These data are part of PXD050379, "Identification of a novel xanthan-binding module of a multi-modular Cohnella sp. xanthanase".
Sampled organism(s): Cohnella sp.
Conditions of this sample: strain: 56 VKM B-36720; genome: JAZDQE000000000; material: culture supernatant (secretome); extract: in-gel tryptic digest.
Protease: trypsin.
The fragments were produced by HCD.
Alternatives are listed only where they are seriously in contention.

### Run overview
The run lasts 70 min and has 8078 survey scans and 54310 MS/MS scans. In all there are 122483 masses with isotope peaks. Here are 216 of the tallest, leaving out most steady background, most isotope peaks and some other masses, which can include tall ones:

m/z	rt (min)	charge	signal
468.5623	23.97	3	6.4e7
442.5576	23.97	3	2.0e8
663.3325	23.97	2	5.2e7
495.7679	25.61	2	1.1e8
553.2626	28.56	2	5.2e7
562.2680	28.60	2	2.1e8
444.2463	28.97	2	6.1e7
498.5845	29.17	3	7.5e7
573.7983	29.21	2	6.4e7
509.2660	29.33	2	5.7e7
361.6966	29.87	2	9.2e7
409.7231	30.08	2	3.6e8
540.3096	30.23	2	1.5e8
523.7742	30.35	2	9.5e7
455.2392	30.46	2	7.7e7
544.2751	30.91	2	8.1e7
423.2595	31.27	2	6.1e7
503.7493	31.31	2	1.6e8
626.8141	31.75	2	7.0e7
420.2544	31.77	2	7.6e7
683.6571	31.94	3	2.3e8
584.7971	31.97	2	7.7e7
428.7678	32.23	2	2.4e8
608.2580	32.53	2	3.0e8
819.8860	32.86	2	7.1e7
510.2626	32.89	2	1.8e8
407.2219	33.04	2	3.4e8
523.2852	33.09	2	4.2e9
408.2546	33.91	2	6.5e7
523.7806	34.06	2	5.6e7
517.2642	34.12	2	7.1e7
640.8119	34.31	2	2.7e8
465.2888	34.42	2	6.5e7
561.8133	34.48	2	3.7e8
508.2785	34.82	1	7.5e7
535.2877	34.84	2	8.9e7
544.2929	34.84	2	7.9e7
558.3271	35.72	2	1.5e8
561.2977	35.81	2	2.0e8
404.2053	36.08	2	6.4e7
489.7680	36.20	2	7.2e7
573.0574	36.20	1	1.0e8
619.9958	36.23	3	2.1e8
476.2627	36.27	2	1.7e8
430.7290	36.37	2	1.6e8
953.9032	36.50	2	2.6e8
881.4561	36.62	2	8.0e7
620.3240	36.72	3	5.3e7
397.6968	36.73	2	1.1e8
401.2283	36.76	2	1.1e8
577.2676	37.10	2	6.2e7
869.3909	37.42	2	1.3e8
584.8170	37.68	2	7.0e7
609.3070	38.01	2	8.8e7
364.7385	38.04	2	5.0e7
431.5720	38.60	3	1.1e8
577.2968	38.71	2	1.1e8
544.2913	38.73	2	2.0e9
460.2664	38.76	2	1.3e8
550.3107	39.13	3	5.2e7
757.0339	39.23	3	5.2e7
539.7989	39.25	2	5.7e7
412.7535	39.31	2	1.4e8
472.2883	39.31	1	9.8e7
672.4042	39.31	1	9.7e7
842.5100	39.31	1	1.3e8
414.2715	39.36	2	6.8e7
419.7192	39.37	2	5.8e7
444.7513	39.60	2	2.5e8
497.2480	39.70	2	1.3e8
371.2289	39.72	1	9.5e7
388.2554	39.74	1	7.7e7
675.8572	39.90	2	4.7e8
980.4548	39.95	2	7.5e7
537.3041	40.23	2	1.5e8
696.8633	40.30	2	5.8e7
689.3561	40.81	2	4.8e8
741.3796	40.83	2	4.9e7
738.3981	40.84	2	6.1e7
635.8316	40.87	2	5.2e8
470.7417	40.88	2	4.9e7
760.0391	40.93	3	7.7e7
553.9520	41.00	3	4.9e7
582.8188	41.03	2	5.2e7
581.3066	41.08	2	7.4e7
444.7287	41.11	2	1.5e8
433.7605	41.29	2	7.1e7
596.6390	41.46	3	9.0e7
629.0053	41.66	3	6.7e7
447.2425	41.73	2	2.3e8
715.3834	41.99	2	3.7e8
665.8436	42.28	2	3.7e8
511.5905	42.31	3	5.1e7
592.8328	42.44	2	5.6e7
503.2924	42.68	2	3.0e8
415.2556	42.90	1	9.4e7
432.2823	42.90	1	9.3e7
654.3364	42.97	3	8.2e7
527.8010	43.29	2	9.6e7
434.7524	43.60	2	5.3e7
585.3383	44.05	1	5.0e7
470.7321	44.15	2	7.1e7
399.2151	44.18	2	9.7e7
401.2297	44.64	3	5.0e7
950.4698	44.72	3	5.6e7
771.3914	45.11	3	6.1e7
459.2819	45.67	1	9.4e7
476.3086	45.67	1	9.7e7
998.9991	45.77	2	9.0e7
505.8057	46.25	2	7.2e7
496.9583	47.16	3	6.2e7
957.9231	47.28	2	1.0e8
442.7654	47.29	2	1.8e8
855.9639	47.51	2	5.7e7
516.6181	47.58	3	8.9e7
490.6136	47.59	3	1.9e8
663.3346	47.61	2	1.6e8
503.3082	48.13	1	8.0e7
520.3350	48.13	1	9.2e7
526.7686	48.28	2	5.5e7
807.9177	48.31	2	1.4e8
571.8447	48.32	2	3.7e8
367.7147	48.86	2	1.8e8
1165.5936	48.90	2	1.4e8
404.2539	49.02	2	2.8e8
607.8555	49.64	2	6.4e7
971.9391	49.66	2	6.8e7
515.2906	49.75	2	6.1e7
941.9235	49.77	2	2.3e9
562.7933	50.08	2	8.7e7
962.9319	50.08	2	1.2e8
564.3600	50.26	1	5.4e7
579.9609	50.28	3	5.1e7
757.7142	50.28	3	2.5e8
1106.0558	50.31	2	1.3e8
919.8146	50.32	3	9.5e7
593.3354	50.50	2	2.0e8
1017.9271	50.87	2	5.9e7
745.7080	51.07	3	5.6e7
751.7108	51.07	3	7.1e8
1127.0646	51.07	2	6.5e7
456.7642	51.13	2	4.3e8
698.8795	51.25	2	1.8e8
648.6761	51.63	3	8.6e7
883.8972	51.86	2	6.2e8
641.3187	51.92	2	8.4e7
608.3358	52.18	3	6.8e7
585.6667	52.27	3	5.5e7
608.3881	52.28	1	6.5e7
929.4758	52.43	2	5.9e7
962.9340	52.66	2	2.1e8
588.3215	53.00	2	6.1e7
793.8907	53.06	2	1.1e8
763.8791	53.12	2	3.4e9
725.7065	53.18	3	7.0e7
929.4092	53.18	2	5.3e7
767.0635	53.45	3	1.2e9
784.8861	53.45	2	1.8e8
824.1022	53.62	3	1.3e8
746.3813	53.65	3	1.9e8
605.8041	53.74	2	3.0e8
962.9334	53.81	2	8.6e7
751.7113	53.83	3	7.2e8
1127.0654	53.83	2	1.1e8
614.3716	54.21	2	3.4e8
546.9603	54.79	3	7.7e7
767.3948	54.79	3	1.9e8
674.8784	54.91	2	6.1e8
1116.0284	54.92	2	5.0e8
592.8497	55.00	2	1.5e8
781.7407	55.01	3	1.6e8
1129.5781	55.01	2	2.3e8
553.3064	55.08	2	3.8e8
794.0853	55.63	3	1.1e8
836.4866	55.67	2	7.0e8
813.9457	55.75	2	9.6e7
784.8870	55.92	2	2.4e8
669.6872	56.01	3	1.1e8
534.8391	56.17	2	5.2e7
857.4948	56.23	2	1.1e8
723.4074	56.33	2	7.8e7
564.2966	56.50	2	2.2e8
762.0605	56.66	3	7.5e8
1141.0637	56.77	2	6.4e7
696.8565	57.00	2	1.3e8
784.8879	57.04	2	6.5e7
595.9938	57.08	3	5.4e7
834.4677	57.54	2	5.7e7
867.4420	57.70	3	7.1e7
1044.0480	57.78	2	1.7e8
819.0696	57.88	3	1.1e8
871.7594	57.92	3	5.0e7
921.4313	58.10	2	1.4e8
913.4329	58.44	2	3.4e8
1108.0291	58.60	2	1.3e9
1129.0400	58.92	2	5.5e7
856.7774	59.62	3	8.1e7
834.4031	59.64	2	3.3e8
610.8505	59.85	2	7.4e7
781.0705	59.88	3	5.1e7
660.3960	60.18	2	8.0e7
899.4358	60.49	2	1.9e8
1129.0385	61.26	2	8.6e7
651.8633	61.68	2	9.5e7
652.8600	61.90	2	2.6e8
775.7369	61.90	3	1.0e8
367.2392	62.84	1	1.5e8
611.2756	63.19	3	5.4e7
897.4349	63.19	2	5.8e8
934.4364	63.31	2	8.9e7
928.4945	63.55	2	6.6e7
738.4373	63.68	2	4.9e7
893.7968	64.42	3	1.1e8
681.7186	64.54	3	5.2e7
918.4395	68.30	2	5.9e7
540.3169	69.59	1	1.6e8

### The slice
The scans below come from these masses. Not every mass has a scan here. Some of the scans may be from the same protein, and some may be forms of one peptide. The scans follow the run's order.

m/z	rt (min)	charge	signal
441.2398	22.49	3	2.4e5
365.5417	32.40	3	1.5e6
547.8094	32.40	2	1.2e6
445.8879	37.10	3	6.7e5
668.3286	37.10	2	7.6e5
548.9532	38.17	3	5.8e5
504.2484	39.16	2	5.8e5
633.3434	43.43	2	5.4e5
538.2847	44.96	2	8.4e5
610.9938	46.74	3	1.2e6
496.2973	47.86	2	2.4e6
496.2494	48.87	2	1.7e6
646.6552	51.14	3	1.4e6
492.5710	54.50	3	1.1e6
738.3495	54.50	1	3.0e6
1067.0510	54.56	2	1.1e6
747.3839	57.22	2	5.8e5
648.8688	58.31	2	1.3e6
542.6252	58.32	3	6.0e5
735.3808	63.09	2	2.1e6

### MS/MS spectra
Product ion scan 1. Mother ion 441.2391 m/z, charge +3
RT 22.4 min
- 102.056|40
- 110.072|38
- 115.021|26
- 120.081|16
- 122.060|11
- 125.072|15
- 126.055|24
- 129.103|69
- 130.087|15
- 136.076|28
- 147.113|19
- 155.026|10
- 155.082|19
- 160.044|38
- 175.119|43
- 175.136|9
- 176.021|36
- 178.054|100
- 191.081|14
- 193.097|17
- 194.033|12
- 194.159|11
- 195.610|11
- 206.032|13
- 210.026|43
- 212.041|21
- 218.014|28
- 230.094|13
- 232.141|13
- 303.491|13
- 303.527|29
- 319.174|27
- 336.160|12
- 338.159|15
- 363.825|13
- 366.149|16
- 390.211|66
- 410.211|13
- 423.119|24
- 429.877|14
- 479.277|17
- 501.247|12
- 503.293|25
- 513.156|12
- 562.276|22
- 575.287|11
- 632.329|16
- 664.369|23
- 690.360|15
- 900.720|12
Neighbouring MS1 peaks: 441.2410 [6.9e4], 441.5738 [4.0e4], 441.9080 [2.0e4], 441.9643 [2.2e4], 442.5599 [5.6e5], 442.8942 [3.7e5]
Match: GGNHPVKELASGR
Confidence: very high
Protein: Carbamoyl phosphate synthase small chain (carA, A0ABT6TI76, Cohnella hashimotonis)
Peaks accounted for: imm(E) at 102.056; imm(H) at 110.072; y1 at 175.119; y4++ at 195.610; y2 at 232.141; y3 at 319.174; a4 at 338.159; b4 at 366.149; y4 at 390.211; b8++ at 410.211; y5 at 503.293; b6 at 562.276; y6 at 632.329; b7 at 690.360

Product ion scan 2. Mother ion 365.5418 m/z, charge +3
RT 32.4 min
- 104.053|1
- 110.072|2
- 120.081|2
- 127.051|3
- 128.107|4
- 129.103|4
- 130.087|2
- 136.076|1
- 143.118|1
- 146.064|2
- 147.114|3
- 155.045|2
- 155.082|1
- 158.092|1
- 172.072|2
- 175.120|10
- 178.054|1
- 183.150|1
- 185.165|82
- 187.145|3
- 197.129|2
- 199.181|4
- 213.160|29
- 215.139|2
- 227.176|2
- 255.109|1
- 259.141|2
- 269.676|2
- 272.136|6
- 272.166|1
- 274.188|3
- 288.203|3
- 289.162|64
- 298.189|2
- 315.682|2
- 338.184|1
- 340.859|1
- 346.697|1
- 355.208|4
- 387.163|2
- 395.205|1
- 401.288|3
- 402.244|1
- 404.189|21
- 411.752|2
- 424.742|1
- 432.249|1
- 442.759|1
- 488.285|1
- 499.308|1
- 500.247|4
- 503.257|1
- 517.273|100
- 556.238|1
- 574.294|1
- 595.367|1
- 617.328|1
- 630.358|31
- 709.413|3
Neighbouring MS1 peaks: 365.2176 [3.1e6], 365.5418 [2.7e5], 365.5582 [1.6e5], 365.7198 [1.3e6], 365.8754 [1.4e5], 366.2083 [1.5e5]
Match: GNTLNGHIIR
Confidence: high
Protein: Alpha/beta fold hydrolase (KB449_04510, A0ABT6TBJ5, Cohnella hashimotonis)
Peaks accounted for: imm(H) at 110.072; b2-NH3 at 155.045; y1-NH3 at 158.092; b2 at 172.072; y1 at 175.120; b3-H2O at 255.109; y4++ at 269.676; y2 at 288.203; y5++ at 298.189; y6-NH3++ at 346.697; y6++ at 355.208; b8-H2O++ at 395.205; y3 at 401.288; y7++ at 411.752; b5 at 500.247; y5 at 595.367; y6 at 709.413

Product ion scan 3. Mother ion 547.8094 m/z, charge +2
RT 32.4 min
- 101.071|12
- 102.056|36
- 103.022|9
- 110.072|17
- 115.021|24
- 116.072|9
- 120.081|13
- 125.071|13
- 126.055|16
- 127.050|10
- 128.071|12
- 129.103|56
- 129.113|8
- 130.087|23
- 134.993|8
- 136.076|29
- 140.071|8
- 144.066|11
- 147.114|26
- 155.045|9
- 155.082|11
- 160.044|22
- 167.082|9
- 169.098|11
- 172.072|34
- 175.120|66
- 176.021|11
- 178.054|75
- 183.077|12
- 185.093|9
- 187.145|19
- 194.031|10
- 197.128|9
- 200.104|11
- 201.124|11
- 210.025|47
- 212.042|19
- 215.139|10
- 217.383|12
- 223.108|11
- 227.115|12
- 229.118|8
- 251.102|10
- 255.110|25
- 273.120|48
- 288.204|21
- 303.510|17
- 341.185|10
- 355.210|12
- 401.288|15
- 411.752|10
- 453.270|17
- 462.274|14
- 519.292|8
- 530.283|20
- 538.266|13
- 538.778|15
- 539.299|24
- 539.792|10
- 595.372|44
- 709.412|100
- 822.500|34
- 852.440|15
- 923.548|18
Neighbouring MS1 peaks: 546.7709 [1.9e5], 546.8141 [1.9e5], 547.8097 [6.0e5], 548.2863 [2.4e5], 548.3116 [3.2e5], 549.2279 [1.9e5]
Same neutral mass as scan 2, in a different charge state and at about the same time. Recurring here: that scan's b2, y1, y2, y3, y5, y6, y6++ and y7++.
Match: GNTLNGHIIR
Confidence: very high
Protein: Alpha/beta fold hydrolase (KB449_04510, A0ABT6TBJ5, Cohnella hashimotonis)
Peaks accounted for: imm(H) at 110.072; imm(R) at 129.113; b2-NH3 at 155.045; b2 at 172.072; y1 at 175.120; internal-TL-CO at 187.145; internal-TL-H2O at 197.128; internal-TL at 215.139; b3-H2O at 255.110; b3 at 273.120; y2 at 288.204; y6++ at 355.210; y3 at 401.288; y7++ at 411.752; y8-H2O++ at 453.270; y8++ at 462.274; y9++ at 519.292; precursor-NH3++ at 539.299; y5 at 595.372; y6 at 709.412; y7 at 822.500; y8 at 923.548

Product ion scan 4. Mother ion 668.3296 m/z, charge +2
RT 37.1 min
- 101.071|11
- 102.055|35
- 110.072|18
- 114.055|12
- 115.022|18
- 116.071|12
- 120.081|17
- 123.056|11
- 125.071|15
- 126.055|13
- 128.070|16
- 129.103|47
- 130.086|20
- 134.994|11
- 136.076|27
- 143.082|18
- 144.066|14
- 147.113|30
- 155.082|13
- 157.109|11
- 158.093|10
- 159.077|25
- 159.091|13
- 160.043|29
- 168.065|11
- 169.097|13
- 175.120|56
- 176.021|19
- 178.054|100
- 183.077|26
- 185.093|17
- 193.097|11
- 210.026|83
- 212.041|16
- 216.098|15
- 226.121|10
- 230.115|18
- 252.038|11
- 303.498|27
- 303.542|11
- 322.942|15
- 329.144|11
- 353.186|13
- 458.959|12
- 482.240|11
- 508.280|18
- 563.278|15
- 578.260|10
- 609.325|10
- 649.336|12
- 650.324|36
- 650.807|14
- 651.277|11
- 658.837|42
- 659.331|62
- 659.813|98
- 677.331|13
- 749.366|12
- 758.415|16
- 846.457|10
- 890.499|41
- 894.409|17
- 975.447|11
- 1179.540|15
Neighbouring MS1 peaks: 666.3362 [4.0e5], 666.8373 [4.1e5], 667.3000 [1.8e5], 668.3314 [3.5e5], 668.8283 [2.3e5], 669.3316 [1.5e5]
Match: RYEEVPSNWR
Confidence: very high
Protein: Carbamoyl phosphate synthase small chain (carA, A0ABT6TI76, Cohnella hashimotonis)
Peaks accounted for: imm(E) at 102.055; imm(Y) at 136.076; y1-H2O at 157.109; y1-NH3 at 158.093; imm(W) at 159.091; y1 at 175.120; b4 at 578.260; a5 at 649.336; y5 at 659.331; precursor-NH3++ at 659.813; b5 at 677.331; b8 at 975.447; y9 at 1179.540

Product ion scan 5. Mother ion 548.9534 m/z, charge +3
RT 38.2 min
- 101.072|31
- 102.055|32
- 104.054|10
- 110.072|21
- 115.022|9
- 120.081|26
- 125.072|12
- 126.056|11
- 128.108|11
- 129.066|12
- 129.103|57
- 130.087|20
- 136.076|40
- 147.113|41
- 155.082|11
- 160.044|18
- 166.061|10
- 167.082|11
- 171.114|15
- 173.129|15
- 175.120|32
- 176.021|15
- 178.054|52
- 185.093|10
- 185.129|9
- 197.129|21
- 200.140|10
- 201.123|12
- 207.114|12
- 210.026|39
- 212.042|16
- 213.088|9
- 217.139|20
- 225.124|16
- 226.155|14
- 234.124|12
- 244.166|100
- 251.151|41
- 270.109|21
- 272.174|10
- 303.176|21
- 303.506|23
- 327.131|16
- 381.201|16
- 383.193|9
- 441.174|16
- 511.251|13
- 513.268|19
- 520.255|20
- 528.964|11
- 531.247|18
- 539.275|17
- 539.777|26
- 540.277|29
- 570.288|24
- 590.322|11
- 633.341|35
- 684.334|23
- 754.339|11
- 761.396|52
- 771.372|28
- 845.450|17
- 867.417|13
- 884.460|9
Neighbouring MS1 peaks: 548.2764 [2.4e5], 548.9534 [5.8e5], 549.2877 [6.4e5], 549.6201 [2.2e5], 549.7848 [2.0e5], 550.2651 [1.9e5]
Match: LHPDGIQLSNGPGDPK
Confidence: very high
Protein: Carbamoyl phosphate synthase small chain (carA, A0ABT6TI76, Cohnella hashimotonis)
Peaks accounted for: imm(Q) at 101.072; imm(H) at 110.072; y1-H2O at 129.103; y1-NH3 at 130.087; y1 at 147.113; y2-H2O at 226.155; y2 at 244.166; b2 at 251.151; internal-PDG at 270.109; internal-GPGD at 327.131; b7++ at 381.201; internal-PDGI at 383.193; internal-PDGIQ at 511.251; y5 at 513.268; b5 at 520.255; y6 at 570.288; b6 at 633.341; y7 at 684.334; y8-NH3 at 754.339; b7 at 761.396; y8 at 771.372; y9-NH3 at 867.417; y9 at 884.460

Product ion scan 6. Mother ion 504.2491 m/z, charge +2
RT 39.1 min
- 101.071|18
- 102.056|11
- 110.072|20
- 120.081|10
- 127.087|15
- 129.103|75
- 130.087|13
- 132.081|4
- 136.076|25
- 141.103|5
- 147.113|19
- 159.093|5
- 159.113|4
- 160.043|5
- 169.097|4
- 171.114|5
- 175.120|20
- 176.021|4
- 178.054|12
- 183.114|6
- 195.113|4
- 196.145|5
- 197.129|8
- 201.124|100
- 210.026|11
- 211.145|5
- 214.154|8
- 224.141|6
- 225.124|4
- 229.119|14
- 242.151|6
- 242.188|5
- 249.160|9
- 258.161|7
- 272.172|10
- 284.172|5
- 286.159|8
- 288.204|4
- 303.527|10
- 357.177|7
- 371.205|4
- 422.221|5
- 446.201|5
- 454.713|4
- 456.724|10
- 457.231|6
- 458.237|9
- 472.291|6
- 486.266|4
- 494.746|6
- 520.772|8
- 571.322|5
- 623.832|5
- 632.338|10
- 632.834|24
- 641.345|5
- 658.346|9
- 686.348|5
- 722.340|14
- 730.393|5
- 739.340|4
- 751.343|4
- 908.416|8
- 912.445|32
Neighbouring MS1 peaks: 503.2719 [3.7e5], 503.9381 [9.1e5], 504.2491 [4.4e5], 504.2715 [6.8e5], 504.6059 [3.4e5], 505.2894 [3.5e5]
Match: VWEM[Oxidation]DLAK
Confidence: high
Protein: Alpha/beta fold hydrolase (KB449_04510, A0ABT6TBJ5, Cohnella hashimotonis)
Peaks accounted for: imm(E) at 102.056; y1-H2O at 129.103; y1-NH3 at 130.087; y1 at 147.113; imm(W) at 159.093; y2-NH3 at 201.124; a2 at 258.161; b2 at 286.159; y7-NH3++ at 446.201; y7++ at 454.713; y6-CH4SO at 658.346; y6 at 722.340; y7 at 908.416

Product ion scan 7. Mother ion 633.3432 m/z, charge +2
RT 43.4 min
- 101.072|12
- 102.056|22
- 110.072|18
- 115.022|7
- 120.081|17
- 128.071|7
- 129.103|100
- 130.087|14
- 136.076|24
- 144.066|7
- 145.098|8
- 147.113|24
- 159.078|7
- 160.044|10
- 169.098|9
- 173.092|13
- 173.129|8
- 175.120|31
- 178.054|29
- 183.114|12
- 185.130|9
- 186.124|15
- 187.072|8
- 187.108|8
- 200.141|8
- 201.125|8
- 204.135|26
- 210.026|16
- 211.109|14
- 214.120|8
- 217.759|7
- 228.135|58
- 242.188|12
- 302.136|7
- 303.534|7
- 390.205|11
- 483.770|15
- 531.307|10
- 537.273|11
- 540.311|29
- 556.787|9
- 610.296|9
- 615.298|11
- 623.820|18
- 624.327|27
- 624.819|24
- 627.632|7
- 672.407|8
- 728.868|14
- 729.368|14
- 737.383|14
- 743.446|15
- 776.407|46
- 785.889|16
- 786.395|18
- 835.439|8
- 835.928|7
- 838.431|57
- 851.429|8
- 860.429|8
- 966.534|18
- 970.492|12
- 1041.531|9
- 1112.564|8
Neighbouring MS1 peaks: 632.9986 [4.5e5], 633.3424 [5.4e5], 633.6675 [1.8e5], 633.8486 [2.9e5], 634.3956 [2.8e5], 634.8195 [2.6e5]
Match: LSNTLAYGLEGK
Confidence: moderate
Protein: DUF3502 domain-containing protein (KB449_29275, A0ABT6TRA9, Cohnella hashimotonis), if the peptide is right
Peaks accounted for: imm(E) at 102.056; y1-H2O at 129.103; y1-NH3 at 130.087; imm(Y) at 136.076; y1 at 147.113; a2 at 173.129; b2-H2O at 183.114; y2-H2O at 186.124; y2-NH3 at 187.108; b2 at 201.125; y2 at 204.135; precursor-H2O++ at 624.327; precursor-NH3++ at 624.819; y7 at 737.383

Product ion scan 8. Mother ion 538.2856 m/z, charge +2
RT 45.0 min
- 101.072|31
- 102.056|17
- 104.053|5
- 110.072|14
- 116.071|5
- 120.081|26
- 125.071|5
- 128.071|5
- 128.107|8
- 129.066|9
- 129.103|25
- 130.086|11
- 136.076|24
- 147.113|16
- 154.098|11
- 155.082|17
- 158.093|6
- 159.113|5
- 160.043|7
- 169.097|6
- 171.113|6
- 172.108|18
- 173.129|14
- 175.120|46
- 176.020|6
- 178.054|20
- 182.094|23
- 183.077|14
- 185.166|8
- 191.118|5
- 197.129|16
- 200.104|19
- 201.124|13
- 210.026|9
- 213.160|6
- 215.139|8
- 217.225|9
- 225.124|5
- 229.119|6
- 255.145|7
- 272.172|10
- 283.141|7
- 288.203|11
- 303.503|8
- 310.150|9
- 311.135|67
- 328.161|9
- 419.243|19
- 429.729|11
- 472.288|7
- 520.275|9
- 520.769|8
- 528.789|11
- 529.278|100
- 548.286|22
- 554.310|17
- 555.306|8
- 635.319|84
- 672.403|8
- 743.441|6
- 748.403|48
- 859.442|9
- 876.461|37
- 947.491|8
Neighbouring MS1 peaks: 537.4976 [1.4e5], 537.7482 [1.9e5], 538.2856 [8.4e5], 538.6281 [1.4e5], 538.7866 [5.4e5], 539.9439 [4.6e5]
Match: QAQLSEMLR
Confidence: very high
Protein: Carbamoyl phosphate synthase small chain (carA, A0ABT6TI76, Cohnella hashimotonis)
Peaks accounted for: a1 at 101.072; imm(E) at 102.056; imm(M) at 104.053; y1-NH3 at 158.093; a2 at 172.108; internal-LS-CO at 173.129; y1 at 175.120; b2-H2O at 182.094; b2-NH3 at 183.077; b2 at 200.104; internal-LS at 201.124; y2 at 288.203; b3-H2O at 310.150; b3-NH3 at 311.135; b3 at 328.161; y3 at 419.243; y7-H2O++ at 429.729; precursor-H2O++ at 529.278; y4 at 548.286; y5 at 635.319; y6 at 748.403; y7-NH3 at 859.442; y7 at 876.461; y8 at 947.491

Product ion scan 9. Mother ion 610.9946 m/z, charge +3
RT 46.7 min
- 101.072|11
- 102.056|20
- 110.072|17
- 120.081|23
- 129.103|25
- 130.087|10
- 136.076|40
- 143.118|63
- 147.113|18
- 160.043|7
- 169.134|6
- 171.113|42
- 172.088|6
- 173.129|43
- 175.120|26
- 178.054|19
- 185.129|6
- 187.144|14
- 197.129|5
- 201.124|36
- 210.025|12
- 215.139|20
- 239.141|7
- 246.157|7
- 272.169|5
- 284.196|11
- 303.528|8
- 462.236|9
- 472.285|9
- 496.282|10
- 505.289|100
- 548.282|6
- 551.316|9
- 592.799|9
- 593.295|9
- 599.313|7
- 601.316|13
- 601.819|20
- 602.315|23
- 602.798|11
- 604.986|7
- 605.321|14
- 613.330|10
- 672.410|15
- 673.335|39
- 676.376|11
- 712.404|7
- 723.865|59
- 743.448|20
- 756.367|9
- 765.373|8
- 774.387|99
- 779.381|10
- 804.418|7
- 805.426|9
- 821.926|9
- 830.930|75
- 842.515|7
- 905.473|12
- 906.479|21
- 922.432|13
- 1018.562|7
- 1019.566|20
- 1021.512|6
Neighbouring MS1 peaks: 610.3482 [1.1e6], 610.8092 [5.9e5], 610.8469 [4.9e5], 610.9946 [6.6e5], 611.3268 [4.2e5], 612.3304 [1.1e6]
Match: GILTTGSE[Methyl]RVEELQER
Confidence: very low
Not ruled out: GILTTGSERVE[Methyl]ELQER, very low; GILTTGSERVEE[Methyl]LQER, very low; GILTTGSERVEELQE[Methyl]R, very low
Protein: Carbamoyl phosphate synthase small chain (carA, A0ABT6TI76, Cohnella hashimotonis), if the peptide is right
Peaks accounted for (first sequence): imm(Q) at 101.072; imm(E) at 102.056; a2 at 143.118; b2 at 171.113; y1 at 175.120; b3 at 284.196; y9-NH3++ at 592.799; y9-NH3++ iso1 at 593.295; y9++ at 601.316; precursor-H2O+++ at 604.986; precursor-NH3+++ at 605.321; y11++ at 673.335; y12++ at 723.865; y13++ at 774.387; y14-H2O++ at 821.926; y14++ at 830.930

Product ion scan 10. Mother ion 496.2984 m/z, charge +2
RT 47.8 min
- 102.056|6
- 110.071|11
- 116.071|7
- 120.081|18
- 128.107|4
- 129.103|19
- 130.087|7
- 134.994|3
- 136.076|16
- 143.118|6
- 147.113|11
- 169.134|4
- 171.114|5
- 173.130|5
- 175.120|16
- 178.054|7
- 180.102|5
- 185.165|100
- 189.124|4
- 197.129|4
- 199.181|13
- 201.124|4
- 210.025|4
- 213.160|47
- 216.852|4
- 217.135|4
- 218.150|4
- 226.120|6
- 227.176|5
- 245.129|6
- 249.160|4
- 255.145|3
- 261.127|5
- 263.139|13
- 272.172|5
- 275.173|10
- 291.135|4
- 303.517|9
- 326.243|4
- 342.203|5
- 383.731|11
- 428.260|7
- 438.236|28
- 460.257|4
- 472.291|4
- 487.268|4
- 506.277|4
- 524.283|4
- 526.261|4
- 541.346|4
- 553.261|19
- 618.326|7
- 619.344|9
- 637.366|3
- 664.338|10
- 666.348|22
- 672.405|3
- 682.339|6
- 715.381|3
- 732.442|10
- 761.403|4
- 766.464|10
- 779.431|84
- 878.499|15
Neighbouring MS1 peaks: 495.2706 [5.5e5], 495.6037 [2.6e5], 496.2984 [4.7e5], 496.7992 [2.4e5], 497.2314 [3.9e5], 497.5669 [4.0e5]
Match: IVLIDYGAK
Confidence: very high
Protein: Carbamoyl phosphate synthase small chain (carA, A0ABT6TI76, Cohnella hashimotonis)
Peaks accounted for: y1-H2O at 129.103; y1-NH3 at 130.087; imm(Y) at 136.076; y1 at 147.113; a2 at 185.165; internal-LI-CO at 199.181; y2-NH3 at 201.124; b2 at 213.160; y2 at 218.150; internal-LI at 227.176; y3 at 275.173; b3 at 326.243; internal-LID at 342.203; y4 at 438.236; y5 at 553.261; y6 at 666.348; y7 at 779.431; y8 at 878.499

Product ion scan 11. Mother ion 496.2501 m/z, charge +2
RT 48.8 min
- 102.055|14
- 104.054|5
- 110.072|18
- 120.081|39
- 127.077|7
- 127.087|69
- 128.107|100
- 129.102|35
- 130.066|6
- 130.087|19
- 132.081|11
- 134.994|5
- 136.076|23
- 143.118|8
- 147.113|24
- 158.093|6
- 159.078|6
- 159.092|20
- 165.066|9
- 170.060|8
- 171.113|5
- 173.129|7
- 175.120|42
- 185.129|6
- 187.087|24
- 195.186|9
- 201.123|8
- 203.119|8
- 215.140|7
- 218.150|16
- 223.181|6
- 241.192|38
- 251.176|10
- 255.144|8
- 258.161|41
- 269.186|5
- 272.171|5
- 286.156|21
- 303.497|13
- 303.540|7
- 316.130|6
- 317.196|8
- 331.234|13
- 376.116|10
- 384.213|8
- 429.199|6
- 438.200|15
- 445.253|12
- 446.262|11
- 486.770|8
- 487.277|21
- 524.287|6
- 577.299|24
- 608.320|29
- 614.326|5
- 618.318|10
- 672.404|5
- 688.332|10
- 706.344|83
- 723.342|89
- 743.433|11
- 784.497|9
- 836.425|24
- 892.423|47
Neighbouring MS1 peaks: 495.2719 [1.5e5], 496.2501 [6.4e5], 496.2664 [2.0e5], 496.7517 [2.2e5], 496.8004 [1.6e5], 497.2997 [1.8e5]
Against scan 6, the neutral mass is about 16.00 Da lighter. The peaks in common include that scan's b2 and y1. Shifted by that mass: scan 6's y6 to 706.344, y7 to 892.423.
Match: VWEMDLAK
Confidence: very high
Protein: Alpha/beta fold hydrolase (KB449_04510, A0ABT6TBJ5, Cohnella hashimotonis)
Peaks accounted for: imm(E) at 102.055; imm(M) at 104.054; y1-H2O at 129.102; y1-NH3 at 130.087; y1 at 147.113; imm(W) at 159.092; y2-NH3 at 201.123; y2 at 218.150; a2 at 258.161; b2 at 286.156; y3 at 331.234; internal-EMD at 376.116; y7-NH3++ at 438.200; y4 at 446.262; y5 at 577.299; y6-H2O at 688.332; y6 at 706.344; y7 at 892.423

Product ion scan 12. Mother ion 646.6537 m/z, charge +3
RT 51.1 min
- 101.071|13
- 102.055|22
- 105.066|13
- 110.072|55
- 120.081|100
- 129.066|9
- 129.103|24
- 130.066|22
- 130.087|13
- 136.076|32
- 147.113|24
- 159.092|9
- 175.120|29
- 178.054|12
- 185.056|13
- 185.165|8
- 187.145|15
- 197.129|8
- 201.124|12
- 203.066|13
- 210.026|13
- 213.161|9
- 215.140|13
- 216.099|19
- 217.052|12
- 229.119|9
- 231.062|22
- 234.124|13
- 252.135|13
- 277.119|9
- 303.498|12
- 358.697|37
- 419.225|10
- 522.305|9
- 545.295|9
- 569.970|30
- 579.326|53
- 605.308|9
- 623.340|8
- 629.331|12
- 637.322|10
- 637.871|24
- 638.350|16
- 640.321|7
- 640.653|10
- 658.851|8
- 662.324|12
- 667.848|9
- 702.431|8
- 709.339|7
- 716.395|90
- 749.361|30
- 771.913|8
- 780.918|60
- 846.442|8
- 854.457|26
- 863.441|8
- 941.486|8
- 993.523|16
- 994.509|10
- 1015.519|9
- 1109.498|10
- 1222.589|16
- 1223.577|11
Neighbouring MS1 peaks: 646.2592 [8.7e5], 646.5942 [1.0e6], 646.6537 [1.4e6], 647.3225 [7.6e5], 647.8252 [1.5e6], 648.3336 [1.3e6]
Match: DDFESVRP[Oxidation]FIHGFVTR
Confidence: moderate
Protein: Carbamoyl phosphate synthase small chain (carA, A0ABT6TI76, Cohnella hashimotonis), if the peptide is right
Peaks accounted for: imm(E) at 102.055; imm(H) at 110.072; imm(F) at 120.081; y1 at 175.120; internal-VT at 201.124; a2 at 203.066; b2 at 231.062; internal-FE at 277.119; y6++ at 358.697; y4 at 522.305; y9++ at 545.295; y14+++ at 569.970; y5 at 579.326; y10++ at 623.340; precursor-H2O+++ at 640.653; y6 at 716.395; y13-H2O++ at 771.913; y13++ at 780.918; y14++ at 854.457; b9 at 1109.498; b10 at 1222.589

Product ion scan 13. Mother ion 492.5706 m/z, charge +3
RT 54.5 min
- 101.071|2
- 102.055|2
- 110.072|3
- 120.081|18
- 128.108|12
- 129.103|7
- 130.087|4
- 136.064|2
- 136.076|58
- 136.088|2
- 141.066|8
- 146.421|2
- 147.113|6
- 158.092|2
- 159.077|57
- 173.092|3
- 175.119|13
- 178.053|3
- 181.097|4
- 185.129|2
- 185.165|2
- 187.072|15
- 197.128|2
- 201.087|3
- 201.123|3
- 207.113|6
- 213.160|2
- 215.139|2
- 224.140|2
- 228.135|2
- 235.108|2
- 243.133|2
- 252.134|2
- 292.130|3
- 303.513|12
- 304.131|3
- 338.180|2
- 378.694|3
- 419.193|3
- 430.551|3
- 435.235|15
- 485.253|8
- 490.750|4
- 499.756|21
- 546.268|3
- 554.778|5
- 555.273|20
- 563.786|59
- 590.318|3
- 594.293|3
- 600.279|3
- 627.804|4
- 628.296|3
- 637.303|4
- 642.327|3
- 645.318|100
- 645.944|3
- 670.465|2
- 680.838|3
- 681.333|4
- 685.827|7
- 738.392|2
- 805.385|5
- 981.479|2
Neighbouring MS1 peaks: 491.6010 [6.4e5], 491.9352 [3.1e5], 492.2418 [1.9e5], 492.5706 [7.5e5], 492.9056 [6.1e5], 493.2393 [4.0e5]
Match: DAYQELRDYFR
Confidence: very high
Protein: Alpha/beta fold hydrolase (KB449_04510, A0ABT6TBJ5, Cohnella hashimotonis)
Peaks accounted for: imm(Q) at 101.071; imm(E) at 102.055; imm(F) at 120.081; imm(Y) at 136.076; y1-NH3 at 158.092; a2 at 159.077; y1 at 175.119; b2 at 187.072; internal-AY-CO at 207.113; internal-EL-CO at 215.139; internal-AY at 235.108; internal-EL at 243.133; y4-NH3++ at 292.130; y5++ at 378.694; y9+++ at 430.551; y6++ at 435.235; y3 at 485.253; y7-H2O++ at 490.750; y7++ at 499.756; y8-H2O++ at 554.778; y8-NH3++ at 555.273; y8++ at 563.786; y4 at 600.279; y9++ at 645.318; y10++ at 680.838; y10++ iso1 at 681.333; y7-NH3 at 981.479

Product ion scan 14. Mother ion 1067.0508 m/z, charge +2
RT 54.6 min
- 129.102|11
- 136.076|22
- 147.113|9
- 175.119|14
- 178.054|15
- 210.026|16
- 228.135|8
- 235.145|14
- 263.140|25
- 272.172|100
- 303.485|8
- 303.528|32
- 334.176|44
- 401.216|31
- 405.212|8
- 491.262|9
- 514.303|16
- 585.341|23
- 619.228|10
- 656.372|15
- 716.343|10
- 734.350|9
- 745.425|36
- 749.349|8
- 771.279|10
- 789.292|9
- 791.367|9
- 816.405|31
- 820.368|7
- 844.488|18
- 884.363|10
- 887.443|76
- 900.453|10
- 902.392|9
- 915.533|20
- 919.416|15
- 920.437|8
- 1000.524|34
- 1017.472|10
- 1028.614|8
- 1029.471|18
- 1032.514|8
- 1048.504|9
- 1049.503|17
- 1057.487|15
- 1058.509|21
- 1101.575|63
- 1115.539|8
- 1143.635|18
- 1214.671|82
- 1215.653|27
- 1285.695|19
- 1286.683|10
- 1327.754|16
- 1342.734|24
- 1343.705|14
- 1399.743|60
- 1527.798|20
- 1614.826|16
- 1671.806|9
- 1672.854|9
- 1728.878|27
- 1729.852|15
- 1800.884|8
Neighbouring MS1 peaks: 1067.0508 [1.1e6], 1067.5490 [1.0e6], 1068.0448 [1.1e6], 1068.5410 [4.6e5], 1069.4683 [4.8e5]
Match: VYAAGGSQGGALTIAC[Carbamidomethyl]AALEPR
Confidence: very high
Protein: Alpha/beta fold hydrolase (KB449_04510, A0ABT6TBJ5, Cohnella hashimotonis)
Peaks accounted for: imm(Y) at 136.076; y1 at 175.119; a2 at 235.145; b2 at 263.140; y2 at 272.172; b3 at 334.176; y3 at 401.216; b4 at 405.212; y4 at 514.303; y5 at 585.341; y6 at 656.372; b8-H2O at 716.343; b8 at 734.350; b9 at 791.367; y7 at 816.405; y8 at 887.443; y19++ at 900.453; b11-NH3 at 902.392; b11 at 919.416; y9 at 1000.524; b12 at 1032.514; y10 at 1101.575; b13-H2O at 1115.539; y11 at 1214.671; y12 at 1285.695; y13 at 1342.734; y14 at 1399.743; y15 at 1527.798; y16 at 1614.826; y18 at 1728.878

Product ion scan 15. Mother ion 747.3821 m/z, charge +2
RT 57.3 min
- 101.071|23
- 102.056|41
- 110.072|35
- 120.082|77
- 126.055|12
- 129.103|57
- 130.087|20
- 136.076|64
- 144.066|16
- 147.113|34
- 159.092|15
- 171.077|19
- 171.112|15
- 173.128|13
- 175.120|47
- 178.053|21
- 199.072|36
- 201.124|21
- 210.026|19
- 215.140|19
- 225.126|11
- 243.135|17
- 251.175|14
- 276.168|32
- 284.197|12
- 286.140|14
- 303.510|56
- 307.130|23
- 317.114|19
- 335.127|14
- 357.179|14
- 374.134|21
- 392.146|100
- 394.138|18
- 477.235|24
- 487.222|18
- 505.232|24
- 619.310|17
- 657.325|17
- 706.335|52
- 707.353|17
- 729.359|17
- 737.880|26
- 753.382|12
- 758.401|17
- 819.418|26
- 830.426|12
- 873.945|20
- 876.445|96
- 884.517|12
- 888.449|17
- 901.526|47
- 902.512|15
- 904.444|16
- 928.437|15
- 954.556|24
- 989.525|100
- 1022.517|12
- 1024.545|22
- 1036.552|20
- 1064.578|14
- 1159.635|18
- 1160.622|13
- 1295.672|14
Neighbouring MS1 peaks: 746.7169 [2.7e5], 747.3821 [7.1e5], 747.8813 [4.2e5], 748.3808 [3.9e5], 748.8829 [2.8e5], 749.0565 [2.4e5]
Match: [Acetyl]-EYGIIGISEVDTR
Confidence: low
Protein: Carbamoyl phosphate synthase small chain (carA, A0ABT6TI76, Cohnella hashimotonis), if the peptide is right
Peaks accounted for: imm(E) at 102.056; imm(Y) at 136.076; a1 at 144.066; internal-GI at 171.112; internal-IS-CO at 173.128; y1 at 175.120; internal-IS at 201.124; y2 at 276.168; internal-GII at 284.197; a2 at 307.130; b2-H2O at 317.114; b2 at 335.127; b3-H2O at 374.134; b3 at 392.146; a4 at 477.235; b4-H2O at 487.222; b4 at 505.232; y5 at 619.310; b6-H2O at 657.325; y6 at 706.335; y7 at 819.418; y8 at 876.445; y9 at 989.525; y11 at 1159.635

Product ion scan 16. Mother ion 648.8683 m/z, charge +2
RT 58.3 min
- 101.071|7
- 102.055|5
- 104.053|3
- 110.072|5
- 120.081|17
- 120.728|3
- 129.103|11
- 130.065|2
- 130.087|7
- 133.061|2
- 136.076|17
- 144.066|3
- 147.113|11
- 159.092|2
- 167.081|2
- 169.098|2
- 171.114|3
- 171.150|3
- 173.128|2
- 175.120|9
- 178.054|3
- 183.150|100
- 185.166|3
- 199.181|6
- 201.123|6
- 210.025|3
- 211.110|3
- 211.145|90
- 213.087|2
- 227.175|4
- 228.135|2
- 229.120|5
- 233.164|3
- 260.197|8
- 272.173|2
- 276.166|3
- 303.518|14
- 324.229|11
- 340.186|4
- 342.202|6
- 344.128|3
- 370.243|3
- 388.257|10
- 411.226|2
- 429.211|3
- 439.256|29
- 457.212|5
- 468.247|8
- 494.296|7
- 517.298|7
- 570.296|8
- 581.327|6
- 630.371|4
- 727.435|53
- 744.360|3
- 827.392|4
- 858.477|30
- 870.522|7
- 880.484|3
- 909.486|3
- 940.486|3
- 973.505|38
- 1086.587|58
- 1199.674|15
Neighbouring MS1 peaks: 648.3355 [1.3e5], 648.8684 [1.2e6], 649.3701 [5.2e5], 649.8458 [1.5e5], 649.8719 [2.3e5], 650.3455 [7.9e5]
Match: none found

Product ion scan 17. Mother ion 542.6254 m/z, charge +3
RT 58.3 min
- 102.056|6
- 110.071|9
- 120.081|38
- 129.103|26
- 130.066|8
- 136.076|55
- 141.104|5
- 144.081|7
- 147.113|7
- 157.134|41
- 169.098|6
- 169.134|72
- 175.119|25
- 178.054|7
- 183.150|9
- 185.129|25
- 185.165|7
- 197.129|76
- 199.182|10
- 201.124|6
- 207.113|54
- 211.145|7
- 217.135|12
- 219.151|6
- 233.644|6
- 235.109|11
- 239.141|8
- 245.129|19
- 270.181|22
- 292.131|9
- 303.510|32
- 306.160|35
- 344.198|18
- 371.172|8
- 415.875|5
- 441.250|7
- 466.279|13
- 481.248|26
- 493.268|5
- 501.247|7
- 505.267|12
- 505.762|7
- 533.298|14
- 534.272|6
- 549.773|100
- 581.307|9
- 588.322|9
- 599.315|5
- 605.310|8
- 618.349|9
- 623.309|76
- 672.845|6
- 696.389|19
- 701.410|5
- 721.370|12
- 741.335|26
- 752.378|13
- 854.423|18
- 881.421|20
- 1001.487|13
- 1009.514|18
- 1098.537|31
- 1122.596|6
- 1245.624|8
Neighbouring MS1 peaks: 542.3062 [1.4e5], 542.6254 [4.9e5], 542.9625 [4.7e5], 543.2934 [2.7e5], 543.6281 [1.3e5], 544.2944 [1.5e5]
Match: LAPVFPFLC[Carbamidomethyl]DYKR
Confidence: very high
Protein: Alpha/beta fold hydrolase (KB449_04510, A0ABT6TBJ5, Cohnella hashimotonis)
Peaks accounted for: imm(F) at 120.081; imm(Y) at 136.076; internal-AP-CO at 141.104; a2 at 157.134; internal-AP at 169.098; internal-PV-CO at 169.134; y1 at 175.119; b2 at 185.129; internal-PV at 197.129; internal-FP-CO at 217.135; y3++ at 233.644; internal-FP at 245.129; internal-PVF at 344.198; y5++ at 371.172; internal-PVFP at 441.250; y3 at 466.279; y11+++ at 481.248; y7++ at 501.247; y8++ at 549.773; y4 at 581.307; internal-PVFPF at 588.322; y9++ at 623.309; y10++ at 672.845; y11++ at 721.370; y5 at 741.335; y6 at 854.423; y7 at 1001.487; y8 at 1098.537; y9 at 1245.624
Likely also present: AYGVLIKEFALDMR (3+, m/z 542.63): b2 at 235.109; b3 at 292.131; y2 at 306.160; y4 at 534.272; y5 at 605.310; y6 at 752.378; y7 at 881.421; y8 at 1009.514; y9 at 1122.596

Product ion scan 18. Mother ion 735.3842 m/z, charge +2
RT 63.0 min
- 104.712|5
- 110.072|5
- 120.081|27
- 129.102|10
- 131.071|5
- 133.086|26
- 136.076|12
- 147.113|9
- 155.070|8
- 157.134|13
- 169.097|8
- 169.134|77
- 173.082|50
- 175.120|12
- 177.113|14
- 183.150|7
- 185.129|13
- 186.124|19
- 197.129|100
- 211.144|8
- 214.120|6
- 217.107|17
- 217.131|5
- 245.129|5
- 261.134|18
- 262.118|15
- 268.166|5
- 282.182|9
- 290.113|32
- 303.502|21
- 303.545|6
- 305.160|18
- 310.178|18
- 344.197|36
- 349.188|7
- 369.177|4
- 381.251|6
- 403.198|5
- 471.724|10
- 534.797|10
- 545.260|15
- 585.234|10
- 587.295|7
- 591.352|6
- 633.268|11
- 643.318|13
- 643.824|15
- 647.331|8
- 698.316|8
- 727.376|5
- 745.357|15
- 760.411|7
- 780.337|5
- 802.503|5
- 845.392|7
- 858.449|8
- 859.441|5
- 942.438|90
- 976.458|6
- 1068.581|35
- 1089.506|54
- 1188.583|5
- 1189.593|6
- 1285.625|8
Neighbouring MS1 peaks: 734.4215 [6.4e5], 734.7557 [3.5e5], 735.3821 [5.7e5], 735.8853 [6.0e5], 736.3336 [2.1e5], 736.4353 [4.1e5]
Against scan 17, the neutral mass is about 156.10 Da lighter. Recurring here: scan 17's b2. Shifted by that mass: that scan's y3 to 310.178 (y2 here), y5 to 585.234 (y4 here), y6 to 698.316 (y5 here), y7 to 845.392 (y6 here), y8 to 942.438 (y7 here).
Match: LAPVFPFLC[Carbamidomethyl]DYK
Confidence: very high
Protein: Alpha/beta fold hydrolase (KB449_04510, A0ABT6TBJ5, Cohnella hashimotonis)
Peaks accounted for: imm(F) at 120.081; y1-H2O at 129.102; imm(Y) at 136.076; y1 at 147.113; a2 at 157.134; b2 at 185.129; internal-APV at 268.166; b3 at 282.182; y2 at 310.178; internal-PVF at 344.197; b4 at 381.251; y7++ at 471.724; y8++ at 545.260; y4 at 585.234; internal-PFLC[Carbamidomethyl]D at 633.268; y10++ at 643.318; y10++ iso1 at 643.824; y5 at 698.316; y6 at 845.392; y7 at 942.438; y8 at 1089.506; y9 at 1188.583; y9 iso1 at 1189.593; y10 at 1285.625

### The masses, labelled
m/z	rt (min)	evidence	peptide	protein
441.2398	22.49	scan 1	GGNHPVKELASGR	carA
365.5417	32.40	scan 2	GNTLNGHIIR	Alpha/beta fold hydrolase (A0ABT6TBJ5)
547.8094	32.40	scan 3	GNTLNGHIIR	Alpha/beta fold hydrolase (A0ABT6TBJ5)
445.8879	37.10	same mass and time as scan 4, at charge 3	RYEEVPSNWR	carA
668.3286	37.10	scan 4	RYEEVPSNWR	carA
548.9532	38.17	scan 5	LHPDGIQLSNGPGDPK	carA
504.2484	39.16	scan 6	VWEM[Oxidation]DLAK	Alpha/beta fold hydrolase (A0ABT6TBJ5)
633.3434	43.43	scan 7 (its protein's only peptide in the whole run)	LSNTLAYGLEGK (uncertain)	DUF3502 domain-containing protein (A0ABT6TRA9), if the peptide is right (rests on one peptide)
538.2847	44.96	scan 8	QAQLSEMLR	carA
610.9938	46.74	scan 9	GILTTGSE[Methyl]RVEELQER (only a guess)	carA, if the peptide is right
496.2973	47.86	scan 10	IVLIDYGAK	carA
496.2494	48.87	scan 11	VWEMDLAK	Alpha/beta fold hydrolase (A0ABT6TBJ5)
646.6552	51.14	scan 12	DDFESVRP[Oxidation]FIHGFVTR (uncertain)	carA, if the peptide is right
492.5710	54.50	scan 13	DAYQELRDYFR	Alpha/beta fold hydrolase (A0ABT6TBJ5)
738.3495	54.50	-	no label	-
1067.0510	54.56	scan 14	VYAAGGSQGGALTIAC[Carbamidomethyl]AALEPR	Alpha/beta fold hydrolase (A0ABT6TBJ5)
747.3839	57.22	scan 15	[Acetyl]-EYGIIGISEVDTR (only a guess)	carA, if the peptide is right
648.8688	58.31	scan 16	no label	-
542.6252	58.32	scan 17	LAPVFPFLC[Carbamidomethyl]DYKR	Alpha/beta fold hydrolase (A0ABT6TBJ5)
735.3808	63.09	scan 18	LAPVFPFLC[Carbamidomethyl]DYK	Alpha/beta fold hydrolase (A0ABT6TBJ5)

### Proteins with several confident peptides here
- Scans 1, 4, 5, 8 and 10: 5 peptides of Carbamoyl phosphate synthase small chain (carA, A0ABT6TI76, Cohnella hashimotonis). These scans cover residues 82-91, 172-180, 209-224, 269-281 and 365-373 of its 381 residues. Scans 9, 12 and 15 may belong here too.
- Scans 2, 3, 6, 11, 13, 14, 17 and 18: 6 peptides of Alpha/beta fold hydrolase (KB449_04510, A0ABT6TBJ5, Cohnella hashimotonis). These scans cover residues 132-141, 177-198 and 202-233 of its 319 residues.